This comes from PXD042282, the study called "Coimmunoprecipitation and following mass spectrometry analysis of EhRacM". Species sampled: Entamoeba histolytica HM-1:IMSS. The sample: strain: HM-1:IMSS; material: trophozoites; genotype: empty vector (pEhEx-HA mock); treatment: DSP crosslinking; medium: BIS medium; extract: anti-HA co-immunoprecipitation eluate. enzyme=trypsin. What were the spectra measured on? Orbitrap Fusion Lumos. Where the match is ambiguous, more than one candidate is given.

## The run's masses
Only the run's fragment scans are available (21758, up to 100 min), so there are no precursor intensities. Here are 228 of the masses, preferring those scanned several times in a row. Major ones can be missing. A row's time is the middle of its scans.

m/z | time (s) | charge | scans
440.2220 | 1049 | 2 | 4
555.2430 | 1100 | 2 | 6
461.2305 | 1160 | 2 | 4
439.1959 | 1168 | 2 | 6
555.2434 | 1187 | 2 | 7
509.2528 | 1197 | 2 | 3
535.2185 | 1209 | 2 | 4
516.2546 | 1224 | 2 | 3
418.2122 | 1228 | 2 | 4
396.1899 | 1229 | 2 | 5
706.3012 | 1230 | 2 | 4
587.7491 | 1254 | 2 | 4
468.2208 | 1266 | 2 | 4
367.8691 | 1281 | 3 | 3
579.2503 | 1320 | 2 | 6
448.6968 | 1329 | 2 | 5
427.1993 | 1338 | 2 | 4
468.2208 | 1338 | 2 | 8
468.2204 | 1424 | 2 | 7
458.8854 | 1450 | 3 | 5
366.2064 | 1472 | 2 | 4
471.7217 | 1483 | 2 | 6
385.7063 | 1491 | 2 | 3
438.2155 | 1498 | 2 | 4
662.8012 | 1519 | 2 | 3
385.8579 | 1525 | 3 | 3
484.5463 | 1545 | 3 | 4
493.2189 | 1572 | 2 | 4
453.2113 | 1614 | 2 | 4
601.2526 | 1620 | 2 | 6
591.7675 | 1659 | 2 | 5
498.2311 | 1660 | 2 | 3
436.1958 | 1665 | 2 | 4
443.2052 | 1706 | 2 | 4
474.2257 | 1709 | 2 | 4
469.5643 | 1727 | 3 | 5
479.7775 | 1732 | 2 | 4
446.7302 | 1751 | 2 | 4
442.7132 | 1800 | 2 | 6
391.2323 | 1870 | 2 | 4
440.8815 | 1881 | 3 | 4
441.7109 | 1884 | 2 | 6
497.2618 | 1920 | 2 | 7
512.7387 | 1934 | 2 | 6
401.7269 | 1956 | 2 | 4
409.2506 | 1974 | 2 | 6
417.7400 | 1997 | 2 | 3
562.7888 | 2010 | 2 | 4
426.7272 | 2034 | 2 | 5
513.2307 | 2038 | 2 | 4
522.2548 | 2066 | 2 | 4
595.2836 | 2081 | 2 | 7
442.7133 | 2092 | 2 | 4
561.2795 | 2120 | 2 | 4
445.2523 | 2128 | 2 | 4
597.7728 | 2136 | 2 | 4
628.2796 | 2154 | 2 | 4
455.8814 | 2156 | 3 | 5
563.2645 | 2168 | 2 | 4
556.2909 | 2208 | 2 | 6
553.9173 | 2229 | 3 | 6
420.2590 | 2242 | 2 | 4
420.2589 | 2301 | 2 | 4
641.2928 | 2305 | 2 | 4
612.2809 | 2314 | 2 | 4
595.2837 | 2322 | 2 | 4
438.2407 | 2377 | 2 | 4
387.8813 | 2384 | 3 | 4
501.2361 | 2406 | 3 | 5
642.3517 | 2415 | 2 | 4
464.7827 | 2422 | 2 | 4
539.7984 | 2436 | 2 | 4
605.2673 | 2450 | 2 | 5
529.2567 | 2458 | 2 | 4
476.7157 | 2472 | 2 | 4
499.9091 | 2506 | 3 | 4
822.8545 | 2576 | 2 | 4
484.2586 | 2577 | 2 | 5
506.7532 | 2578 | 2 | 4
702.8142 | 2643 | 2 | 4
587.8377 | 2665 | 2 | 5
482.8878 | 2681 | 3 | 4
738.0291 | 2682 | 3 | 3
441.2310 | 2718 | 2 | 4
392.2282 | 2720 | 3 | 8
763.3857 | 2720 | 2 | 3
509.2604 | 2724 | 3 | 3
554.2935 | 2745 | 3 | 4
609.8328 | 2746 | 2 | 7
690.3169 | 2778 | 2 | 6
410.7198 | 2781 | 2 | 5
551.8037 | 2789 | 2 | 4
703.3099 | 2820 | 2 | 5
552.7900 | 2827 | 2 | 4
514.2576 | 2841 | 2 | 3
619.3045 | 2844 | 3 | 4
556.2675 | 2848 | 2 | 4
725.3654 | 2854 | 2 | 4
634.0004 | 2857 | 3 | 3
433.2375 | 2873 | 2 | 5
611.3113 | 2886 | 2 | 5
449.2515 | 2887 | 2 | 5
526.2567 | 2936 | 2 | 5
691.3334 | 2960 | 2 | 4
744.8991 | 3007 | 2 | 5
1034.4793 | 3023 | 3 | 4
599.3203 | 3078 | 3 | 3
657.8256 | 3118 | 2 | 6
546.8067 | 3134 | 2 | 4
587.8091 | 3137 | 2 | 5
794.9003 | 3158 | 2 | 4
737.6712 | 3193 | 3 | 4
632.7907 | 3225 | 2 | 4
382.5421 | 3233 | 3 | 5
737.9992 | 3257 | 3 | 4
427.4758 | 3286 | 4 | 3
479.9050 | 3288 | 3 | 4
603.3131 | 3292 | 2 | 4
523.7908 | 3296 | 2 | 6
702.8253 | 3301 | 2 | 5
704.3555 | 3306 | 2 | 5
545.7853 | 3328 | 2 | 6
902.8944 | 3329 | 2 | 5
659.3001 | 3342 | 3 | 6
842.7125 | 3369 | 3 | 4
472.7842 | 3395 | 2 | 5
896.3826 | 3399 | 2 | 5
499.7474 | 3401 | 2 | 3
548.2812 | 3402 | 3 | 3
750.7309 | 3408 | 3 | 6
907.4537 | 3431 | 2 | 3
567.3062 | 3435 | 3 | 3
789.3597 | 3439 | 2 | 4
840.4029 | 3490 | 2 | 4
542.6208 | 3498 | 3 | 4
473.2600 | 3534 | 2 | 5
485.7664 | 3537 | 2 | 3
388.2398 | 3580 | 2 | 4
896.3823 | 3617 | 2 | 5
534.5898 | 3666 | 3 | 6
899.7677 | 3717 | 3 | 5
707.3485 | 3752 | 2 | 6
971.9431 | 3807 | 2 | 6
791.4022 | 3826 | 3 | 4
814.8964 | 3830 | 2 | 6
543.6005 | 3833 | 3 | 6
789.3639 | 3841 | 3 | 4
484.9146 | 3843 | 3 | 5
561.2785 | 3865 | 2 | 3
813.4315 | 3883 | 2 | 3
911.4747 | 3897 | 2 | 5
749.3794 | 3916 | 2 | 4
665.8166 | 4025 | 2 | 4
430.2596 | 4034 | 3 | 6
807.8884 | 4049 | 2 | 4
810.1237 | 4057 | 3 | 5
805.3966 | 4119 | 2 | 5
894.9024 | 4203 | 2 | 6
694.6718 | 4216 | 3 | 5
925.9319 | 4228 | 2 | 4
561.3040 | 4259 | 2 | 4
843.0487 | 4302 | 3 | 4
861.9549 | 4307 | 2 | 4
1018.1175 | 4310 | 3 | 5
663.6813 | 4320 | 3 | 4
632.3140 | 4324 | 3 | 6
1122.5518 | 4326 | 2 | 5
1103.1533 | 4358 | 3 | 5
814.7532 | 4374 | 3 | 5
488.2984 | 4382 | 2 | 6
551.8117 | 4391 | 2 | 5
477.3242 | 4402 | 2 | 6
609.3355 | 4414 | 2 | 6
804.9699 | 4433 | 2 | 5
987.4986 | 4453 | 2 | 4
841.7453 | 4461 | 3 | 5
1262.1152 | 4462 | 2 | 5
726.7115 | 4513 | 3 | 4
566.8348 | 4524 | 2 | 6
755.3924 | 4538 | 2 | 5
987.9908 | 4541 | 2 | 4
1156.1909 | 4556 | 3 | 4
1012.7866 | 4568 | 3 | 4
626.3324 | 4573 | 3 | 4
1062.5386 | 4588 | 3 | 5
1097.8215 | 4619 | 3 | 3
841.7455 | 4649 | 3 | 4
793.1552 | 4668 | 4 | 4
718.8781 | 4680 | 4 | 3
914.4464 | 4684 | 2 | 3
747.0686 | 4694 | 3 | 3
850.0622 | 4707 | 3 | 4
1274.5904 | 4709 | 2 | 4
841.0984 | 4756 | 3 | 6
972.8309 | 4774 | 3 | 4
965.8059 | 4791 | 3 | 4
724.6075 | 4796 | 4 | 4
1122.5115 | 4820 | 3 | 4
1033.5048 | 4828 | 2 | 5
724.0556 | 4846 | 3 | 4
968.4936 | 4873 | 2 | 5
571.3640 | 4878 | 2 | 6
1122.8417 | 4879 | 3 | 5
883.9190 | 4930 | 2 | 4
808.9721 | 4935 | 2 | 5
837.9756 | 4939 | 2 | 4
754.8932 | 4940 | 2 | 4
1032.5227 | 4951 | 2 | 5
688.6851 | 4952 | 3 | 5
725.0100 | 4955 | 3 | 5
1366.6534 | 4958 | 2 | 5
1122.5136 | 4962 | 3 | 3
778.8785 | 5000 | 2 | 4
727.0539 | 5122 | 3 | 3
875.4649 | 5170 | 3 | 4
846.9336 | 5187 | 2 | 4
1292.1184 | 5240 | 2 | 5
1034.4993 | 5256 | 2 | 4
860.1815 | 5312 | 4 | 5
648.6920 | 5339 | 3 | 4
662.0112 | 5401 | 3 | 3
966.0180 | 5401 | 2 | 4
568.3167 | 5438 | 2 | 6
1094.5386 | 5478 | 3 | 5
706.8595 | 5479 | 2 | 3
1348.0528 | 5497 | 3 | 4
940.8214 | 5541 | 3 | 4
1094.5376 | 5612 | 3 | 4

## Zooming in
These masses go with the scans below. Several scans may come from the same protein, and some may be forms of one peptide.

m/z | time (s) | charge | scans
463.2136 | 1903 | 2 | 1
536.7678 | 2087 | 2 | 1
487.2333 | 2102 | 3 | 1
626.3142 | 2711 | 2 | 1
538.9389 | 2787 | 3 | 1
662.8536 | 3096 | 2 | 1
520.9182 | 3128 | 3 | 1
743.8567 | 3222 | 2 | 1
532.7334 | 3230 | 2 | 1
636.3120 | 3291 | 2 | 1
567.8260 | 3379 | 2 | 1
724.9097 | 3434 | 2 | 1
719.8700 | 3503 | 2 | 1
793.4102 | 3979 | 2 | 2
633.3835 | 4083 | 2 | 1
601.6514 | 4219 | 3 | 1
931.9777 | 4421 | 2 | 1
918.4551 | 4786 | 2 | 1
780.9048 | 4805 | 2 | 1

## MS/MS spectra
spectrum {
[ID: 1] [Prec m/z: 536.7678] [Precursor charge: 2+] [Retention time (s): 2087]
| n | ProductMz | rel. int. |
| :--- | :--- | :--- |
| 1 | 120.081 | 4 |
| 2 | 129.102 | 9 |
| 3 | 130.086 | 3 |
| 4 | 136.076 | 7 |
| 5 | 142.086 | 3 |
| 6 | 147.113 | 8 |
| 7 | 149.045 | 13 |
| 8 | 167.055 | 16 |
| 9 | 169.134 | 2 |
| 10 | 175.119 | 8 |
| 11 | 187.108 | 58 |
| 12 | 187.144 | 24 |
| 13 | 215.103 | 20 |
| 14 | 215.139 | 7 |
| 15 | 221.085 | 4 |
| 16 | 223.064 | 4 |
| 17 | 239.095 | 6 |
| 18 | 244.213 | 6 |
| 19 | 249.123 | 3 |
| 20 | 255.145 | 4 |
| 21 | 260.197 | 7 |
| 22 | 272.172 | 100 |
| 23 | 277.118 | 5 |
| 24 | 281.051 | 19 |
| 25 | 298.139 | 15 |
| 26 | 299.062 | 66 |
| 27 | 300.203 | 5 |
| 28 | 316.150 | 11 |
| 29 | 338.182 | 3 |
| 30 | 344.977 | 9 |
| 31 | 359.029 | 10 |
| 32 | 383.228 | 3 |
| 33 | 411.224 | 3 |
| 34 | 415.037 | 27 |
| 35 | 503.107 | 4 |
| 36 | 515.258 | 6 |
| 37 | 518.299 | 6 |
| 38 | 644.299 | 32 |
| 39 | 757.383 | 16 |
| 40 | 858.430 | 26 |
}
Sequences that fit:
* DVTIEQDPR (99%)
Protein: p21-activated kinase (EHI_148280, A0A8U0WPI5)
Fragment ions: y_1 (175.119), a_2 (187.108), internal TI-CO (187.144), b_2 (215.103), internal TI (215.139), y_2-NH3 (255.145), y_2 (272.172), b_3-H2O (298.139), b_3 (316.150), b_4-H2O (411.224), y_4 (515.258), y_5 (644.299), y_6 (757.383), y_7 (858.430)

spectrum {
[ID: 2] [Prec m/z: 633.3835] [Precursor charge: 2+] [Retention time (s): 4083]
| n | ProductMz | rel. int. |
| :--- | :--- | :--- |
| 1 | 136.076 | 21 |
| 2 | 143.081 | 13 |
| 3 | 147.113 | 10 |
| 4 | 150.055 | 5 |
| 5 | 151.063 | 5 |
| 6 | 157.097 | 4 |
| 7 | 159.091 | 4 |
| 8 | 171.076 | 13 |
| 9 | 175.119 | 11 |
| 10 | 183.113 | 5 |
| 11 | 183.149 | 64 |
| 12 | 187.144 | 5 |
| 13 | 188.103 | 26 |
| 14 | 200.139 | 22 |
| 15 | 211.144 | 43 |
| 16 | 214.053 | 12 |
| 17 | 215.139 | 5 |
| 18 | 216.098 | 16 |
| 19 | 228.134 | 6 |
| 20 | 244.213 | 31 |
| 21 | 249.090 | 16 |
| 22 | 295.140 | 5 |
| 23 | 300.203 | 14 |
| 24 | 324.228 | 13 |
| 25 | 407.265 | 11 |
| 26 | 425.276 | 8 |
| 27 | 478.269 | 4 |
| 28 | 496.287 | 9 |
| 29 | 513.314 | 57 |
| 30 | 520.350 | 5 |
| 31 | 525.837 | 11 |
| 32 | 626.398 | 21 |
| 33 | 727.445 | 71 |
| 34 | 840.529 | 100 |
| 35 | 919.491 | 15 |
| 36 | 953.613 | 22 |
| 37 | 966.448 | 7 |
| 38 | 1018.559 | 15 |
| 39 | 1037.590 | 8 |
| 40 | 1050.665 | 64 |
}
Sequences that fit:
* NTPILTIPLQR (99%)
Protein: p21-activated kinase (EHI_148280, A0A8U0WPI5)
Fragment ions: y_1 (175.119), internal PI-CO (183.149), internal LT-CO (187.144), a_2 (188.103), internal PI (211.144), internal LT (215.139), b_2 (216.098), b_3-H2O (295.140), internal PIL (324.228), internal TPIL (425.276), y_4-NH3 (496.287), y_4 (513.314), y_9(2+) (525.837), y_5 (626.398), y_6 (727.445), y_7 (840.529), y_8 (953.613), y_9 (1050.665)

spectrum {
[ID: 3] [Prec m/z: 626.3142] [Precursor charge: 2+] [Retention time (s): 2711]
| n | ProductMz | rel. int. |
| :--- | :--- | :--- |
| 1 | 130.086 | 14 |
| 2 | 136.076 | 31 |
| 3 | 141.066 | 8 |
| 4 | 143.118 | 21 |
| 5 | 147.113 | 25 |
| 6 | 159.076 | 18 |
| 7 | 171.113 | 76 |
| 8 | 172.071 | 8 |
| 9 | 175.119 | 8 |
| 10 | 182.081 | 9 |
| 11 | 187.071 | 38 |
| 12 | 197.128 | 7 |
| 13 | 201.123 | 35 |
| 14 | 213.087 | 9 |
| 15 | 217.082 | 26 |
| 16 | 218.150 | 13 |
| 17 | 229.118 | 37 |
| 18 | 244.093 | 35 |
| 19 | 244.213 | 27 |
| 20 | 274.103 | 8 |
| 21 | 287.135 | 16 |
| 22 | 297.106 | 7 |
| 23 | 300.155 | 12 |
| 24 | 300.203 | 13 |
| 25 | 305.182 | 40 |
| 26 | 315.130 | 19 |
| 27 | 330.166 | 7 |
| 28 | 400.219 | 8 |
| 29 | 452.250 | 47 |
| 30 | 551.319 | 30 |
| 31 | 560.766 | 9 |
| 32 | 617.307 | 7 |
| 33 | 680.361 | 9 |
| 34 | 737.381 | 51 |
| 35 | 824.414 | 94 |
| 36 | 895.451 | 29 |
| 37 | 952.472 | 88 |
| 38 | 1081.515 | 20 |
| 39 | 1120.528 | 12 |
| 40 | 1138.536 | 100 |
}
Sequences that fit:
* IGEGASGEVFSAK (99%)
Protein: p21-activated kinase (EHI_148280, A0A8U0WPI5)
Fragment ions: y_1-NH3 (130.086), internal AS-H2O (141.066), a_2 (143.118), y_1 (147.113), internal AS (159.076), b_2 (171.113), internal GE (187.071), y_2-NH3 (201.123), y_2 (218.150), internal EV (229.118), internal GEG (244.093), internal SGE (274.103), b_3 (300.155), y_3 (305.182), internal GEGA (315.130), y_4 (452.250), y_5 (551.319), y_12-H2O(2+) (560.766), prec-H2O(2+) (617.307), y_6 (680.361), y_7 (737.381), y_8 (824.414), y_9 (895.451), y_10 (952.472), y_11 (1081.515), y_12-H2O (1120.528), y_12 (1138.536)

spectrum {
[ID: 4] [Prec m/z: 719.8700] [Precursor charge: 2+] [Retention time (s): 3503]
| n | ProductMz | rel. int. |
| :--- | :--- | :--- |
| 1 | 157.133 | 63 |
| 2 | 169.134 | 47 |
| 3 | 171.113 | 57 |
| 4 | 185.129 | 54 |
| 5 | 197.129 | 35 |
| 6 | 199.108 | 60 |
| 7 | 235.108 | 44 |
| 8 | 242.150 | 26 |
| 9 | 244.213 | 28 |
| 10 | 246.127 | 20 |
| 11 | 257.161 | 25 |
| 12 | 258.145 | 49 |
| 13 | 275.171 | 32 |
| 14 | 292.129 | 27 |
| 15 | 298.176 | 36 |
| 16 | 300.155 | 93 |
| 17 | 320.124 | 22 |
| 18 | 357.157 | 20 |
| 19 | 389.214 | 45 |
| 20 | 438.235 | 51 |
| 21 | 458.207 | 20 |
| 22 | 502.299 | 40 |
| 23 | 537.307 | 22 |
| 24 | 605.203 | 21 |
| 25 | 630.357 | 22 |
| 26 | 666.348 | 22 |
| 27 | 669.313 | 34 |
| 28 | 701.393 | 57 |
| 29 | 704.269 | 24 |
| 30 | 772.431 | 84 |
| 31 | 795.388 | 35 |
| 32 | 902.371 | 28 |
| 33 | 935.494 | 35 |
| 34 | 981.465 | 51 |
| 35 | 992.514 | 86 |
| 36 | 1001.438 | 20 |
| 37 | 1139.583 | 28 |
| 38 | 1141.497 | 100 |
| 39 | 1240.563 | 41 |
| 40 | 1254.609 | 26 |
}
Sequences that fit:
* LADFGYAAQLNQK (99%)
Protein: p21-activated kinase (EHI_148280, A0A8U0WPI5)
Fragment ions: a_2 (157.133), b_2 (185.129), internal YA (235.108), internal QL (242.150), y_2-H2O (257.161), y_2-NH3 (258.145), y_2 (275.171), internal GYA (292.129), b_3 (300.155), internal DFG (320.124), y_3 (389.214), y_4 (502.299), y_5 (630.357), y_6 (701.393), y_7 (772.431), y_8 (935.494), y_9 (992.514), y_10 (1139.583), y_11 (1254.609)
Further peaks fit a co-eluting peptide: TPVC[Carbamidomethyl]WEEVYQK, 2+, precursor 719.84. Ions: b_2 (199.108), b_3 (298.176), y_3 (438.235), b_4 (458.207), y_5 (666.348), y_6 (795.388), b_7 (902.371), y_7 (981.465), b_8 (1001.438), y_8 (1141.497), y_9 (1240.563)

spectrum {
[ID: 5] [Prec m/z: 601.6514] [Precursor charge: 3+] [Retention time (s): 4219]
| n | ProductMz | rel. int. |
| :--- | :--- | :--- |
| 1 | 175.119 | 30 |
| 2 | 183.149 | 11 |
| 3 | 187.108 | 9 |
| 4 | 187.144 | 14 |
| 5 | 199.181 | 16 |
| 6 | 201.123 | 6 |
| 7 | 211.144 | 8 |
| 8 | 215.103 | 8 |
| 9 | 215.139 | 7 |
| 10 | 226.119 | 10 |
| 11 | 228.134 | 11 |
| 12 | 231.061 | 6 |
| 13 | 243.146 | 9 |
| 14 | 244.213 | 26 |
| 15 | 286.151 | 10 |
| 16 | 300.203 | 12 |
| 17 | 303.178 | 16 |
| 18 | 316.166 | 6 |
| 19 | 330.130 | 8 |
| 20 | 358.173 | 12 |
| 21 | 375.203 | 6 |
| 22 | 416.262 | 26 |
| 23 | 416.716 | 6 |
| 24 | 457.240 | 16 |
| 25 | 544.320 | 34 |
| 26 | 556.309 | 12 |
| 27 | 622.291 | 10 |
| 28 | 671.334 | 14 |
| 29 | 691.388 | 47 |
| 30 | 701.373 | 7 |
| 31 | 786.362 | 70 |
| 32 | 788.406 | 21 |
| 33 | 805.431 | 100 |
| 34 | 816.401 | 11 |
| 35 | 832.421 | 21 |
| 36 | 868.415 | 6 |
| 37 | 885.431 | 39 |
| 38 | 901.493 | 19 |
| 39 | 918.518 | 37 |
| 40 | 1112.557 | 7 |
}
Sequences that fit:
* NKDVVDDVLNFQIQR (99%)
Protein: p21-activated kinase (EHI_148280, A0A8U0WPI5)
Fragment ions: y_1 (175.119), internal DV-CO (187.108), internal DV (215.103), b_2-NH3 (226.119), internal LN (228.134), internal DD (231.061), b_2 (243.146), y_2-NH3 (286.151), y_2 (303.178), internal VDD (330.130), b_3 (358.173), internal LNF (375.203), y_3 (416.262), b_4 (457.240), y_4 (544.320), b_5 (556.309), b_6 (671.334), y_5 (691.388), b_7 (786.362), y_6-NH3 (788.406), y_6 (805.431), b_8 (885.431), y_7-NH3 (901.493), y_7 (918.518), b_10 (1112.557)

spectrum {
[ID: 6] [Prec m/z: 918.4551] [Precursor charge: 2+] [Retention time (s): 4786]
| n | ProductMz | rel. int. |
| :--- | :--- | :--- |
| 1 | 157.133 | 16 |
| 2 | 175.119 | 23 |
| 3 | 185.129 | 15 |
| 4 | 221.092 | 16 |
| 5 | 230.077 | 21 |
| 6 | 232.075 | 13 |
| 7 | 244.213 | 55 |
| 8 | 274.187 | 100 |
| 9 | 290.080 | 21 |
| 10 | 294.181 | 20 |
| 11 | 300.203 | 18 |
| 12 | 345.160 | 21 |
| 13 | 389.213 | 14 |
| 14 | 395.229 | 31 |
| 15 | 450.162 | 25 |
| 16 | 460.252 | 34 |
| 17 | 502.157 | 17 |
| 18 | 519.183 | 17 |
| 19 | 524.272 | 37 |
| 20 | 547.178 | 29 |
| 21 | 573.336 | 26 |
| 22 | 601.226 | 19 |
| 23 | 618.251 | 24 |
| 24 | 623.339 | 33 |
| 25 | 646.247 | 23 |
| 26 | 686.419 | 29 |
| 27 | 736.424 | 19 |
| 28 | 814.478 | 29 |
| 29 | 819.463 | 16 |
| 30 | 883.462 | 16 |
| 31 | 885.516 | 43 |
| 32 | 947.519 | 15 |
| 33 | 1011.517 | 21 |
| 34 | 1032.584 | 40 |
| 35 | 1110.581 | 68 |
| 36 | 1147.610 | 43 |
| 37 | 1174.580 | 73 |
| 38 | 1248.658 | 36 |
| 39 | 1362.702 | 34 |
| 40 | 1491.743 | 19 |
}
Sequences that fit:
* IAC[Carbamidomethyl]ENTDFAQLIADVR (99%)
Protein: p21-activated kinase (EHI_148280, A0A8U0WPI5)
Fragment ions: a_2 (157.133), y_1 (175.119), b_2 (185.129), internal AC[Carbamidomethyl] (232.075), y_2 (274.187), internal C[Carbamidomethyl]E (290.080), b_3 (345.160), y_3 (389.213), y_4 (460.252), y_5 (573.336), y_6 (686.419), y_7 (814.478), y_8 (885.516), y_9 (1032.584), y_10 (1147.610), y_11 (1248.658), y_12 (1362.702), y_13 (1491.743)
Further peaks fit a co-eluting peptide: YGNDNVYQM[Oxidation]IVETFK, 2+, precursor 918.93. Ions: b_2 (221.092), y_2 (294.181), y_3 (395.229), b_4 (450.162), y_4 (524.272), y_5 (623.339), y_6 (736.424), y_7 (883.462), y_8 (1011.517), y_9 (1174.580)

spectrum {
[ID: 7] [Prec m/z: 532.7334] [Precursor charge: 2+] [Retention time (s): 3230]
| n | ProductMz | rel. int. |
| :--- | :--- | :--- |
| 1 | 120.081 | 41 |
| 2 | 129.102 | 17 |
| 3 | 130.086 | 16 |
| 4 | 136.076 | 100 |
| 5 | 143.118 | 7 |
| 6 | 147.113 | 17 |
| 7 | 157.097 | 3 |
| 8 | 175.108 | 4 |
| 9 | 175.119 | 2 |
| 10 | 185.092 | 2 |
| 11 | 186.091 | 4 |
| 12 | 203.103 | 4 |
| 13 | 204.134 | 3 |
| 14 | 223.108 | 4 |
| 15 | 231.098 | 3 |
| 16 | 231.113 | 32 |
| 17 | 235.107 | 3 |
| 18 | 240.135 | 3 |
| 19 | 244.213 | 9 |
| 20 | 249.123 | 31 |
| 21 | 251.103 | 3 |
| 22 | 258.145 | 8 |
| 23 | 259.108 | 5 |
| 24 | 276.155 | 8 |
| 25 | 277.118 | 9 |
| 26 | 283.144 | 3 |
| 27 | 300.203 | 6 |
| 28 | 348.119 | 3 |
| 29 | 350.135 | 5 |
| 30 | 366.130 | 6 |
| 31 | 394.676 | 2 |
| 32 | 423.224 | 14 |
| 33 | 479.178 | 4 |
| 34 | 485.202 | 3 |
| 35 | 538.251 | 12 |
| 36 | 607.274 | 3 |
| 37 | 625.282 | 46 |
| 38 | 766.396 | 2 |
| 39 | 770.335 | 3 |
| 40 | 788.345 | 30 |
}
Sequences that fit:
* EFYSDFEK (98%)
Protein: p21-activated kinase (EHI_148280, A0A8U0WPI5)
Fragment ions: immonium F (120.081), y_1-H2O (129.102), y_1-NH3 (130.086), immonium Y (136.076), y_1 (147.113), internal YS-CO (223.108), a_2 (249.123), internal YS (251.103), y_2-H2O (258.145), b_2-H2O (259.108), y_2 (276.155), b_2 (277.118), internal YSD-H2O (348.119), internal SDF (350.135), internal YSD (366.130), y_6(2+) (394.676), y_3 (423.224), internal SDFE (479.178), y_4 (538.251), y_5-H2O (607.274), y_5 (625.282), y_6-H2O (770.335), y_6 (788.345)

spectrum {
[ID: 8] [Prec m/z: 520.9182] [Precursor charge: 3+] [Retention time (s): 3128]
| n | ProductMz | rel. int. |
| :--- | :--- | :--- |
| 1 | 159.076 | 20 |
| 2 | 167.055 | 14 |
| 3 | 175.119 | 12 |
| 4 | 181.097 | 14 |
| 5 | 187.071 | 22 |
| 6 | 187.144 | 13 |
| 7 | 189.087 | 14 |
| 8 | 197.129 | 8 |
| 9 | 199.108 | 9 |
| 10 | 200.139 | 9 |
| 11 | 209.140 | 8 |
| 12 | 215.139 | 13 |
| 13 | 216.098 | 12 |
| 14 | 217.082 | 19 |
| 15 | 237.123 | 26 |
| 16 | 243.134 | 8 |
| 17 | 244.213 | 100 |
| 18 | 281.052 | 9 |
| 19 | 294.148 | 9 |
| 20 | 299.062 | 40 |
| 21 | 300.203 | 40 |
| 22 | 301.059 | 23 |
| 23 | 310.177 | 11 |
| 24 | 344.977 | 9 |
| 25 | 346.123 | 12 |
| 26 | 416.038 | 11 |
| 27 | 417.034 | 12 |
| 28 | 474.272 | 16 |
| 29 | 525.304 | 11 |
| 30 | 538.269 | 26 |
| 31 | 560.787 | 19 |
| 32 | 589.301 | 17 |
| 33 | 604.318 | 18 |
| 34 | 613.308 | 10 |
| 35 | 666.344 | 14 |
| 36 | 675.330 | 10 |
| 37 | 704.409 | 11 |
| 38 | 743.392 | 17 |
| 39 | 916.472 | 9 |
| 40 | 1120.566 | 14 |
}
Sequences that fit:
* ADSEELLQHPFM[Oxidation]K (90%)
Protein: p21-activated kinase (EHI_148280, A0A8U0WPI5)
Fragment ions: a_2 (159.076), b_2 (187.071), y_2 (294.148), y_4-CH4SO (474.272), y_4 (538.269), y_5 (675.330), y_7 (916.472)

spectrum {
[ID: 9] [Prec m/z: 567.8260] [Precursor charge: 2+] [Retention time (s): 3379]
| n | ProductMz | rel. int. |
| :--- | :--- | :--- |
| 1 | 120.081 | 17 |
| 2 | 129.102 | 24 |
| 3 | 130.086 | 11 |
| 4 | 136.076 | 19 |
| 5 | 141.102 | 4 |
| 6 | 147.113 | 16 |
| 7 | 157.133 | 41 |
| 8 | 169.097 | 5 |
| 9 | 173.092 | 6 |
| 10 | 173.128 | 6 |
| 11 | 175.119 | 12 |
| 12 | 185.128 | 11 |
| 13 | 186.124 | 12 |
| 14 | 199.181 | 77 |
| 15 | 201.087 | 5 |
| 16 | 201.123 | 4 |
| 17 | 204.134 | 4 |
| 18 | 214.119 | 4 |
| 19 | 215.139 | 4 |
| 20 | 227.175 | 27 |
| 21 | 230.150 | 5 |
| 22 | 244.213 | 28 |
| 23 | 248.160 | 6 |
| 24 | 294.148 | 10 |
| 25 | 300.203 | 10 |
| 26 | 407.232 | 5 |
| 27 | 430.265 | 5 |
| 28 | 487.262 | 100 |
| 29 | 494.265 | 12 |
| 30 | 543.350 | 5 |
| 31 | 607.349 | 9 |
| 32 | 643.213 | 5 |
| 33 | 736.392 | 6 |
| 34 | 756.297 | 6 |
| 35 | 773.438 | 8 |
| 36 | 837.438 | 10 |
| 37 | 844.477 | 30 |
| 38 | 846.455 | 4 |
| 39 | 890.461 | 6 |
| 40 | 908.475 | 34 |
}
Sequences that fit:
* LIATEISLM[Oxidation]K (99%)
Protein: p21-activated kinase (EHI_148280, A0A8U0WPI5)
Fragment ions: y_1-H2O (129.102), y_1-NH3 (130.086), y_1 (147.113), a_2 (199.181), b_2 (227.175), y_2-CH4SO (230.150), y_2 (294.148), y_3 (407.232), y_4-CH4SO (430.265), y_4 (494.265), y_5-CH4SO (543.350), y_5 (607.349), y_6 (736.392), y_7-CH4SO (773.438), y_7 (837.438), y_8-CH4SO (844.477), y_8-H2O (890.461), y_8 (908.475)

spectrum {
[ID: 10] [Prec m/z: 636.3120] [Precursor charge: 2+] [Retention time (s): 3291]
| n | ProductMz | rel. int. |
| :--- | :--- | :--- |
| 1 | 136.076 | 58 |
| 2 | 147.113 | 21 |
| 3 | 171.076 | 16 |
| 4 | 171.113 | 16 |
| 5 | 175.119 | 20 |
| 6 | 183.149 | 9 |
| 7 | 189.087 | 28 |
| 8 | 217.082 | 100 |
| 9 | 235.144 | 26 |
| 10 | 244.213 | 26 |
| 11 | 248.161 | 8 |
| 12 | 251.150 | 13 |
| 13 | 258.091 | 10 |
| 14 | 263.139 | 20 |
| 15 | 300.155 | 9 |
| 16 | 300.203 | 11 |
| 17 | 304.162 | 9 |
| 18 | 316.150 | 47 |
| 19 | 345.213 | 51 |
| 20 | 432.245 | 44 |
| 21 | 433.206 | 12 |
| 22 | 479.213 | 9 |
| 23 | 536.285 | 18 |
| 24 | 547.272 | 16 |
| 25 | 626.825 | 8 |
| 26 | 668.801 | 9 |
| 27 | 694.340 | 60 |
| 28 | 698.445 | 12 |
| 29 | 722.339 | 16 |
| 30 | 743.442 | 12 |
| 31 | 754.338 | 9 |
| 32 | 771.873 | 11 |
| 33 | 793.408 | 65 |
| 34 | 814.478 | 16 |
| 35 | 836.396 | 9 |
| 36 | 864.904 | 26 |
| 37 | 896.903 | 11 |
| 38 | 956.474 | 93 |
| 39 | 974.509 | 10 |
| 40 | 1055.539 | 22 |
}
Sequences that fit:
* TDVYVFDSPTK (99%)
Protein: p21-activated kinase (EHI_148280, A0A8U0WPI5)
Fragment ions: immonium Y (136.076), y_1 (147.113), a_2 (189.087), b_2 (217.082), internal VY-CO (235.144), y_2 (248.161), internal VY (263.139), b_3 (316.150), y_3 (345.213), y_4 (432.245), b_4 (479.213), y_5 (547.272), y_6 (694.340), y_7 (793.408), y_8 (956.474), y_9 (1055.539)

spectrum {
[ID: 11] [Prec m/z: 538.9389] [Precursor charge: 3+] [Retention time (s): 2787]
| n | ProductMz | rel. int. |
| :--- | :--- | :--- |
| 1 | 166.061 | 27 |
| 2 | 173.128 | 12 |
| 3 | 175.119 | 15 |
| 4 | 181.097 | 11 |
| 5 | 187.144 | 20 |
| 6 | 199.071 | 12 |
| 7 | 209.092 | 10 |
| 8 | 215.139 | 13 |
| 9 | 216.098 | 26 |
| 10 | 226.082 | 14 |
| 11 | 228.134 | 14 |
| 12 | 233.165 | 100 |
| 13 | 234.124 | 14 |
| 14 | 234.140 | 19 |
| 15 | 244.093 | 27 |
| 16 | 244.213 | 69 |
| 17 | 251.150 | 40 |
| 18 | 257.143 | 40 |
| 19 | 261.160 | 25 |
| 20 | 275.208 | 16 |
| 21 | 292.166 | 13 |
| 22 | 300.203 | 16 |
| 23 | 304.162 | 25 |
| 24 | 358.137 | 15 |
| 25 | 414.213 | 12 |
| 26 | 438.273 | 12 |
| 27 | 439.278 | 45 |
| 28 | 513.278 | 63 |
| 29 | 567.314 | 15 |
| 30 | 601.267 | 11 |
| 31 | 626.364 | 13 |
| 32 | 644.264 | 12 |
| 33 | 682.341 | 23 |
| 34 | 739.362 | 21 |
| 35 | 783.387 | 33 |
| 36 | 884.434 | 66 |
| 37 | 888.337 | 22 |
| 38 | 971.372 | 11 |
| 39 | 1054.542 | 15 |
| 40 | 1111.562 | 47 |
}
Sequences that fit:
* FLNEGGITTDEYKK (99%)
Protein: p21-activated kinase (EHI_148280, A0A8U0WPI5)
Fragment ions: internal EGG-H2O (226.082), internal GGI (228.134), a_2 (233.165), internal EGG (244.093), b_2 (261.160), y_2 (275.208), internal NEGG (358.137), y_3 (438.273), y_4 (567.314), b_6-NH3 (601.267), y_5 (682.341), y_6 (783.387), y_7 (884.434), y_9 (1054.542), y_10 (1111.562)

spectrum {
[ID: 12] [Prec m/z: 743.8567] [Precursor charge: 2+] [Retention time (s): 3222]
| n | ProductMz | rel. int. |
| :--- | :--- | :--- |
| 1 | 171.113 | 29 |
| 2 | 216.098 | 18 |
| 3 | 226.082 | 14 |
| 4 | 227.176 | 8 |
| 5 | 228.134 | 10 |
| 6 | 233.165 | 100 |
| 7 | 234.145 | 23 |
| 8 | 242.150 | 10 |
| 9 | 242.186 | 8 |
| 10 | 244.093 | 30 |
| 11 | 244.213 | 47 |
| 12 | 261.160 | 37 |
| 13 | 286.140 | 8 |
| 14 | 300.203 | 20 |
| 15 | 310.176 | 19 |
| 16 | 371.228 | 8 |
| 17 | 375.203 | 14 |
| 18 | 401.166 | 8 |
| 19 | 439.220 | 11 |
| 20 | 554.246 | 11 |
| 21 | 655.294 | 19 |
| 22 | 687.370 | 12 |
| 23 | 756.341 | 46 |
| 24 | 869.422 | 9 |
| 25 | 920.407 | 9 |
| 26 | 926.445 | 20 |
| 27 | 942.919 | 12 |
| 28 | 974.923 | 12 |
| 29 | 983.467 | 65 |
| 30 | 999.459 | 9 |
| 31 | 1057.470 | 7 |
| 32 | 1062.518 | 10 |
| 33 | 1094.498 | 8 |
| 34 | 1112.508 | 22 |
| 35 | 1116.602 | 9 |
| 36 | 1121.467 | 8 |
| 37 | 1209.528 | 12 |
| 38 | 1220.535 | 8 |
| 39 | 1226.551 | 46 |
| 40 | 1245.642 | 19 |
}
Compared with scan 11, this peptide measures about 128.10 Da lighter. Recurring here: scan 11's b_2. Moved by the same mass: that scan's y_3 to 310.176 (y_2 here), y_4 to 439.220 (y_3 here), y_5 to 554.246 (y_4 here), y_6 to 655.294 (y_5 here), y_7 to 756.341 (y_6 here).
Sequences that fit:
* FLNEGGITTDEYK (99%)
Protein: p21-activated kinase (EHI_148280, A0A8U0WPI5)
Fragment ions: internal GI (171.113), internal NE-CO (216.098), internal NE-H2O (226.082), internal LN (228.134), a_2 (233.165), internal NE (244.093), b_2 (261.160), y_2 (310.176), b_3 (375.203), y_3 (439.220), y_4 (554.246), y_5 (655.294), y_6 (756.341), y_7 (869.422), y_8 (926.445), y_9 (983.467), y_10-H2O (1094.498), y_10 (1112.508), y_11-NH3 (1209.528), y_11 (1226.551)

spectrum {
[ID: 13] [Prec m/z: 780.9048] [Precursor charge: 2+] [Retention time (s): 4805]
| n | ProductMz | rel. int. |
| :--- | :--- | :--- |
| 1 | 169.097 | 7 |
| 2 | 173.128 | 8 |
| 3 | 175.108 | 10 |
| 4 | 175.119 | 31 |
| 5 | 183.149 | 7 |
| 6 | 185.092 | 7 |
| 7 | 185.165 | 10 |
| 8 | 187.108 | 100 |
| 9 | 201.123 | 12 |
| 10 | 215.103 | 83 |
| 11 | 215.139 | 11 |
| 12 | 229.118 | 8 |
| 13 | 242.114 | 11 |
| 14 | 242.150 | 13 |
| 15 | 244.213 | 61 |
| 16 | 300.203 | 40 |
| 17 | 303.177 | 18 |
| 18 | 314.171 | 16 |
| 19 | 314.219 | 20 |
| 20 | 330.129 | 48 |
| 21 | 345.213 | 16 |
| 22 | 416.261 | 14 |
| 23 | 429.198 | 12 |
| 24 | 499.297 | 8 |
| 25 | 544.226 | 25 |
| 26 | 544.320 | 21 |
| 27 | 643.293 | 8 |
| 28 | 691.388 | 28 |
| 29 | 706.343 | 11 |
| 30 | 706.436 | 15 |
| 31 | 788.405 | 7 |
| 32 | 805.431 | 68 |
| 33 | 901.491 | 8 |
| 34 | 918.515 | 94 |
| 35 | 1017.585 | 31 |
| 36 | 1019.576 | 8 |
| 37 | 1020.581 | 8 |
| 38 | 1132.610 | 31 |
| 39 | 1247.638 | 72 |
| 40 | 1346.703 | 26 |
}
Compared with scan 5, the neutral mass is about 242.14 Da lighter. Shared peaks include that scan's y_1, y_2, y_3, y_4, y_5, y_6 and y_7. Shifted by that mass: scan 5's b_4 to 215.103 (b_2 here), b_5 to 314.171 (b_3 here), b_6 to 429.198 (b_4 here), b_7 to 544.226 (b_5 here), b_8 to 643.293 (b_6 here).
Sequences that fit:
* DVVDDVLNFQIQR (99%)
Protein: p21-activated kinase (EHI_148280, A0A8U0WPI5)
Fragment ions: y_1 (175.119), a_2 (187.108), b_2 (215.103), internal QI (242.150), y_2 (303.177), b_3 (314.171), internal VDD (330.129), y_3 (416.261), b_4 (429.198), b_5 (544.226), y_4 (544.320), b_6 (643.293), y_5 (691.388), y_6-NH3 (788.405), y_6 (805.431), y_7-NH3 (901.491), y_7 (918.515), y_8 (1017.585), y_9 (1132.610), y_10 (1247.638), y_11 (1346.703)

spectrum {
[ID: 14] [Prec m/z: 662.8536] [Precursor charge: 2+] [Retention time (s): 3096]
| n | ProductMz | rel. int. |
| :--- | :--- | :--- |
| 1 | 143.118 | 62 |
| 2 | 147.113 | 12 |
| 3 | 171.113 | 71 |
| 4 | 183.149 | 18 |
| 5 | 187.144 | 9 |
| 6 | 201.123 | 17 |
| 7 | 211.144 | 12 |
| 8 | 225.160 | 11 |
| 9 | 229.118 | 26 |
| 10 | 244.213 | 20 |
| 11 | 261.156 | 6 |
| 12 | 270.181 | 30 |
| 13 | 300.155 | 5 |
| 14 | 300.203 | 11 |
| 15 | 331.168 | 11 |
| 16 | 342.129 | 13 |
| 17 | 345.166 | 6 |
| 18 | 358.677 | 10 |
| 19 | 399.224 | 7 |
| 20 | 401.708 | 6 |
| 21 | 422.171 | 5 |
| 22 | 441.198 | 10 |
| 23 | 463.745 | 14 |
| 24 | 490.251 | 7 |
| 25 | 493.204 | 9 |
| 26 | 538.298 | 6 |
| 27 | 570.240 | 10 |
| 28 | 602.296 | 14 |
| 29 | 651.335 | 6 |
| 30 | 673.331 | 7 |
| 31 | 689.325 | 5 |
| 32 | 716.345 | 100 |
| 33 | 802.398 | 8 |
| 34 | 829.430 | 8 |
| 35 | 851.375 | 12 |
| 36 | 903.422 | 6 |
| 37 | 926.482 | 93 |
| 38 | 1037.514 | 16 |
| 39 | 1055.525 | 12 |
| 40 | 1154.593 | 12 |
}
Sequences that fit:
* AVVEPLPEDVEK (99%)
Protein: p21-activated kinase (EHI_148280, A0A8U0WPI5)
Fragment ions: a_2 (143.118), y_1 (147.113), b_2 (171.113), internal PL-CO (183.149), internal VE-CO (201.123), internal PL (211.144), internal VE (229.118), b_3 (270.181), internal PED (342.129), y_6(2+) (358.677), b_4 (399.224), internal PEDV (441.198), y_8(2+) (463.745), y_4 (490.251), internal PEDVE (570.240), internal PLPEDV (651.335), y_6 (716.345), y_7 (829.430), y_8 (926.482), y_9-H2O (1037.514), y_9 (1055.525), y_10 (1154.593)

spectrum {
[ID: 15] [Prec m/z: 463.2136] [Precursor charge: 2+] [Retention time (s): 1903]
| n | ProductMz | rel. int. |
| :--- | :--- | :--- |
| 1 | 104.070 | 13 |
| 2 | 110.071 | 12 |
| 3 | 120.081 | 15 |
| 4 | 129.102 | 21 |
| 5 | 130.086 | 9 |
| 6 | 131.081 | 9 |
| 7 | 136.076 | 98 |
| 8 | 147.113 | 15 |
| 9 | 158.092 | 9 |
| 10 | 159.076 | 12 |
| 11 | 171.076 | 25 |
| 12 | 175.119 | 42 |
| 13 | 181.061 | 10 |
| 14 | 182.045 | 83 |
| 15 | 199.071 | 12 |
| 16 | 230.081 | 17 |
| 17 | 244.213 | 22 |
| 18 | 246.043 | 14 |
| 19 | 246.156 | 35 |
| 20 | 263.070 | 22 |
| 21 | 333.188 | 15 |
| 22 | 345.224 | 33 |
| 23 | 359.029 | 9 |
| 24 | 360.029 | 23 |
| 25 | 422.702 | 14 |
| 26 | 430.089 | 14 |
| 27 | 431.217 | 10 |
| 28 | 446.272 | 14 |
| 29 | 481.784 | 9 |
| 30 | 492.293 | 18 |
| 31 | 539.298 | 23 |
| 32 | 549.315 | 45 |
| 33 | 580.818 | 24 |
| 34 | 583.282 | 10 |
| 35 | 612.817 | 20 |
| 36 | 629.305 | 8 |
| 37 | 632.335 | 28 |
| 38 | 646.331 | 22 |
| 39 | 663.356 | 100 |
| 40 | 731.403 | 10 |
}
Sequences that fit:
* DM[Oxidation]NGFVAR (99%)
Protein: p21-activated kinase (EHI_148280, A0A8U0WPI5)
Fragment ions: immonium F (120.081), y_1-NH3 (158.092), y_1 (175.119), b_2-CH4SO (199.071), y_2 (246.156), b_2 (263.070), y_3 (345.224), prec-CH4SO(2+) (431.217), y_4 (492.293), y_5 (549.315), y_6-NH3 (646.331), y_6 (663.356)

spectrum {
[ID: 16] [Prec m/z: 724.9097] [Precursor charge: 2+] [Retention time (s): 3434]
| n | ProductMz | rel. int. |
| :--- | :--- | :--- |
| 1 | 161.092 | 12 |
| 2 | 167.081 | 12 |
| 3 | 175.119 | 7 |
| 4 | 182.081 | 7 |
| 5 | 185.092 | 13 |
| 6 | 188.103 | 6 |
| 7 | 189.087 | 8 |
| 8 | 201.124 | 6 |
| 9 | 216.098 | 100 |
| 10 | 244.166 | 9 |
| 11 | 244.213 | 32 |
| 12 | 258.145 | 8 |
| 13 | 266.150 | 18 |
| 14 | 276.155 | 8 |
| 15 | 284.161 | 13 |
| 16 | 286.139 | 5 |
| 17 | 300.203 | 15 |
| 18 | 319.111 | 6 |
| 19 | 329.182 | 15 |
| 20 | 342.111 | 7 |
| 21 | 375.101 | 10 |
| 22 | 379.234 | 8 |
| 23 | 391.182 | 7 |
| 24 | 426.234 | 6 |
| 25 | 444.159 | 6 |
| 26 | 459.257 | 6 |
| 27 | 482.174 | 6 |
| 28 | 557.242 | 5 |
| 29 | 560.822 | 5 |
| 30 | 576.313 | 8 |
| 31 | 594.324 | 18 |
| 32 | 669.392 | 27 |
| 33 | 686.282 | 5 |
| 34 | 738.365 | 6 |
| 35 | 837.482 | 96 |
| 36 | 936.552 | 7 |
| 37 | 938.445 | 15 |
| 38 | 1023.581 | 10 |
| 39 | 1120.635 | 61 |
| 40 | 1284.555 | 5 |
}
Sequences that fit:
* TNLPSVPAPISQPK (99%)
Protein: p21-activated kinase (EHI_148280, A0A8U0WPI5)
Fragment ions: internal PS-H2O (167.081), internal PS (185.092), a_2 (188.103), internal IS (201.124), b_2 (216.098), y_2 (244.166), internal PAP (266.150), internal PSV (284.161), b_3 (329.182), internal PAPI (379.234), b_4 (426.234), y_4 (459.257), y_11(2+) (560.822), b_6-H2O (594.324), y_6 (669.392), y_8 (837.482), y_9 (936.552), y_10 (1023.581), y_11 (1120.635)

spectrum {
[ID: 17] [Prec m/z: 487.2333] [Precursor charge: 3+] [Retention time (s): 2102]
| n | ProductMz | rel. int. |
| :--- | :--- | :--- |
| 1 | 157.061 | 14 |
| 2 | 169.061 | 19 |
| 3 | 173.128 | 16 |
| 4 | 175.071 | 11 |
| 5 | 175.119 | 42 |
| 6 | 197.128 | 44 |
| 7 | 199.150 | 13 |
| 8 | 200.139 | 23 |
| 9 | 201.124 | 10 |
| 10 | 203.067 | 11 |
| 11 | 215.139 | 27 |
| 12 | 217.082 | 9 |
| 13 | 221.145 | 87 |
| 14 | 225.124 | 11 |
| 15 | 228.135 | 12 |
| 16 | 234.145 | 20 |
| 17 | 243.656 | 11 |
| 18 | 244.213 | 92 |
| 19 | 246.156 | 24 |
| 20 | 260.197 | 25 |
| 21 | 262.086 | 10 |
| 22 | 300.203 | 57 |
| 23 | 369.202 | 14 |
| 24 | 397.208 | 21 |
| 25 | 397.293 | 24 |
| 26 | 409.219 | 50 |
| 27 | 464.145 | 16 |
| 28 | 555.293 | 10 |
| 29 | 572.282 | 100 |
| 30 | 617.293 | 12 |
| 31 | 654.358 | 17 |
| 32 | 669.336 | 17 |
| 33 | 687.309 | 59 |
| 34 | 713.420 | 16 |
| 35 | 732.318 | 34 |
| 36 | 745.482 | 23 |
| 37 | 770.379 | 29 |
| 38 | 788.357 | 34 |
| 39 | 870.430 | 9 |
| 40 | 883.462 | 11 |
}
Sequences that fit:
* SDNM[Oxidation]LLTNDGHVK (90%)
Protein: p21-activated kinase (EHI_148280, A0A8U0WPI5)
Fragment ions: a_2 (175.071), b_2 (203.067), b_4 (464.145), y_5 (555.293), y_6 (669.336), y_7 (770.379), y_8 (883.462)

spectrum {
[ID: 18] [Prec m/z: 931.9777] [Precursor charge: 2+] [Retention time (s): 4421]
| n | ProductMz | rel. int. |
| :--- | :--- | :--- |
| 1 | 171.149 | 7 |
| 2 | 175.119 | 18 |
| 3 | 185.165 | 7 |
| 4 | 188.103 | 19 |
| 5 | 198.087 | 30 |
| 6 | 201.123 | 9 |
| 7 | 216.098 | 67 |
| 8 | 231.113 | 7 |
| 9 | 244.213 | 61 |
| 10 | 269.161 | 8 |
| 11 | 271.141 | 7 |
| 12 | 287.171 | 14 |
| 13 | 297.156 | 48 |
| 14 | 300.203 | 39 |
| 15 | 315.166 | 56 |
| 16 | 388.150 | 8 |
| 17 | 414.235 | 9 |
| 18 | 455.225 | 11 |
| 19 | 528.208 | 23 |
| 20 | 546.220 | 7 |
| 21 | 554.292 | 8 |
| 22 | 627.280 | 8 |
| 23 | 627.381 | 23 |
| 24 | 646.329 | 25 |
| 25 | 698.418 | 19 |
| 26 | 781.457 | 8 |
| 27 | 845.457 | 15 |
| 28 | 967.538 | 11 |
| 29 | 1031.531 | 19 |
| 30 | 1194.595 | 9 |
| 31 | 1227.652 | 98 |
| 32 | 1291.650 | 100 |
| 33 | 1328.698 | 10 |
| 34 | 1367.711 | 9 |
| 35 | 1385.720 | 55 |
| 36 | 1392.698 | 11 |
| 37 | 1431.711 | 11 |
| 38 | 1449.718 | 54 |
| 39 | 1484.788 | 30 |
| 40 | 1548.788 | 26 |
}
Sequences that fit:
* NTVVGTPYWM[Oxidation]APELIR (99%)
Protein: p21-activated kinase (EHI_148280, A0A8U0WPI5)
Fragment ions: y_1 (175.119), a_2 (188.103), b_2-H2O (198.087), internal TV (201.123), b_2 (216.098), a_3 (287.171), b_3-H2O (297.156), b_3 (315.166), b_4 (414.235), b_6-H2O (554.292), y_5 (627.381), y_10(2+) (646.329), y_6 (698.418), y_7-CH4SO (781.457), y_7 (845.457), y_8-CH4SO (967.538), y_8 (1031.531), y_9 (1194.595), y_10-CH4SO (1227.652), y_10 (1291.650), y_11-CH4SO (1328.698), y_12-CH4SO (1385.720), y_11 (1392.698), y_12-H2O (1431.711), y_12 (1449.718), y_13-CH4SO (1484.788), y_13 (1548.788)

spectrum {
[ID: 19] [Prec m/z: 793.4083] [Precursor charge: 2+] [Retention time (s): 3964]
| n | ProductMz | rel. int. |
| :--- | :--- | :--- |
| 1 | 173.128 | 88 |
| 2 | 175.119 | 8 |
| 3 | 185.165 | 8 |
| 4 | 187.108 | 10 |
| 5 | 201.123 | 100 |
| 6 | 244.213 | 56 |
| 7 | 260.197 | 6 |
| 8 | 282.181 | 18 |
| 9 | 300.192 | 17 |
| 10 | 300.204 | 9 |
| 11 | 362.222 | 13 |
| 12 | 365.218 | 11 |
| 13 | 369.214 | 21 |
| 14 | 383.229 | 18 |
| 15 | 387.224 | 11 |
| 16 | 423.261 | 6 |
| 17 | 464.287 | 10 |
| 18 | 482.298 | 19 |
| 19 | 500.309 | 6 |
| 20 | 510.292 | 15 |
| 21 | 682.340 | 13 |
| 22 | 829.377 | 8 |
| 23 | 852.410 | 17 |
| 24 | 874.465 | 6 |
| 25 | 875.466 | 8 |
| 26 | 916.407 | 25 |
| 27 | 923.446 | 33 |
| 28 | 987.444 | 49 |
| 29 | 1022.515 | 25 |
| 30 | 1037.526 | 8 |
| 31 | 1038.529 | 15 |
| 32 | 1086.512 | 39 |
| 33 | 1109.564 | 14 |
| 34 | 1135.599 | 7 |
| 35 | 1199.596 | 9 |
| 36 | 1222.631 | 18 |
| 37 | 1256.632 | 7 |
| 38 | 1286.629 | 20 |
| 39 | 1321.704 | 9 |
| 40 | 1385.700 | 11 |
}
Sequences that fit:
* TVVSLVASM[Oxidation]GDSYLK (99%)
Protein: p21-activated kinase (EHI_148280, A0A8U0WPI5)
Fragment ions: a_2 (173.128), internal VS (187.108), b_2 (201.123), y_2 (260.197), b_3-H2O (282.181), b_3 (300.192), b_4-H2O (369.214), b_4 (387.224), y_3 (423.261), b_5-H2O (482.298), b_5 (500.309), y_4 (510.292), y_6 (682.340), y_7 (829.377), y_8-CH4SO (852.410), y_8 (916.407), y_9-CH4SO (923.446), y_9 (987.444), y_10-CH4SO (1022.515), y_10 (1086.512), y_11-CH4SO (1135.599), y_11 (1199.596), y_12-CH4SO (1222.631), y_12 (1286.629), y_13-CH4SO (1321.704), y_13 (1385.700)

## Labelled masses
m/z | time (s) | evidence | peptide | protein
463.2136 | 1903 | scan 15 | DM[Oxidation]NGFVAR | p21-activated kinase (A0A8U0WPI5)
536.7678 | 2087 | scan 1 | DVTIEQDPR | p21-activated kinase (A0A8U0WPI5)
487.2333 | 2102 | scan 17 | SDNM[Oxidation]LLTNDGHVK | p21-activated kinase (A0A8U0WPI5)
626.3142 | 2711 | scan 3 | IGEGASGEVFSAK | p21-activated kinase (A0A8U0WPI5)
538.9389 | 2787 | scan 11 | FLNEGGITTDEYKK | p21-activated kinase (A0A8U0WPI5)
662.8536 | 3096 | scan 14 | AVVEPLPEDVEK | p21-activated kinase (A0A8U0WPI5)
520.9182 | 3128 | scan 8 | ADSEELLQHPFM[Oxidation]K | p21-activated kinase (A0A8U0WPI5)
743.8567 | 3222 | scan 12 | FLNEGGITTDEYK | p21-activated kinase (A0A8U0WPI5)
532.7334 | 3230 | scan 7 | EFYSDFEK | p21-activated kinase (A0A8U0WPI5)
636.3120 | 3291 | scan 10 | TDVYVFDSPTK | p21-activated kinase (A0A8U0WPI5)
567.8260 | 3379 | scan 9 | LIATEISLM[Oxidation]K | p21-activated kinase (A0A8U0WPI5)
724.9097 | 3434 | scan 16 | TNLPSVPAPISQPK | p21-activated kinase (A0A8U0WPI5)
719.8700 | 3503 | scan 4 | LADFGYAAQLNQK | p21-activated kinase (A0A8U0WPI5)
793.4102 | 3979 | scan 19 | TVVSLVASM[Oxidation]GDSYLK | p21-activated kinase (A0A8U0WPI5)
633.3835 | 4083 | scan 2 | NTPILTIPLQR | p21-activated kinase (A0A8U0WPI5)
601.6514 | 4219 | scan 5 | NKDVVDDVLNFQIQR | p21-activated kinase (A0A8U0WPI5)
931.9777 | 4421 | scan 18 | NTVVGTPYWM[Oxidation]APELIR | p21-activated kinase (A0A8U0WPI5)
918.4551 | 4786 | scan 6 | IAC[Carbamidomethyl]ENTDFAQLIADVR | p21-activated kinase (A0A8U0WPI5)
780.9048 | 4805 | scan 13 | DVVDDVLNFQIQR | p21-activated kinase (A0A8U0WPI5)

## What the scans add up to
- Scans 1, 2, 3, 4, 5, 6, 7, 8, 9, 10, 11, 12, 13, 14, 15, 16, 17, 18 and 19: 19 peptides of p21-activated kinase (EHI_148280, A0A8U0WPI5). These scans cover residues 14-50, 115-143, 148-161, 165-176, 181-210, 232-241, 318-343, 348-363, 419-426 and 436-464 of its 467 residues.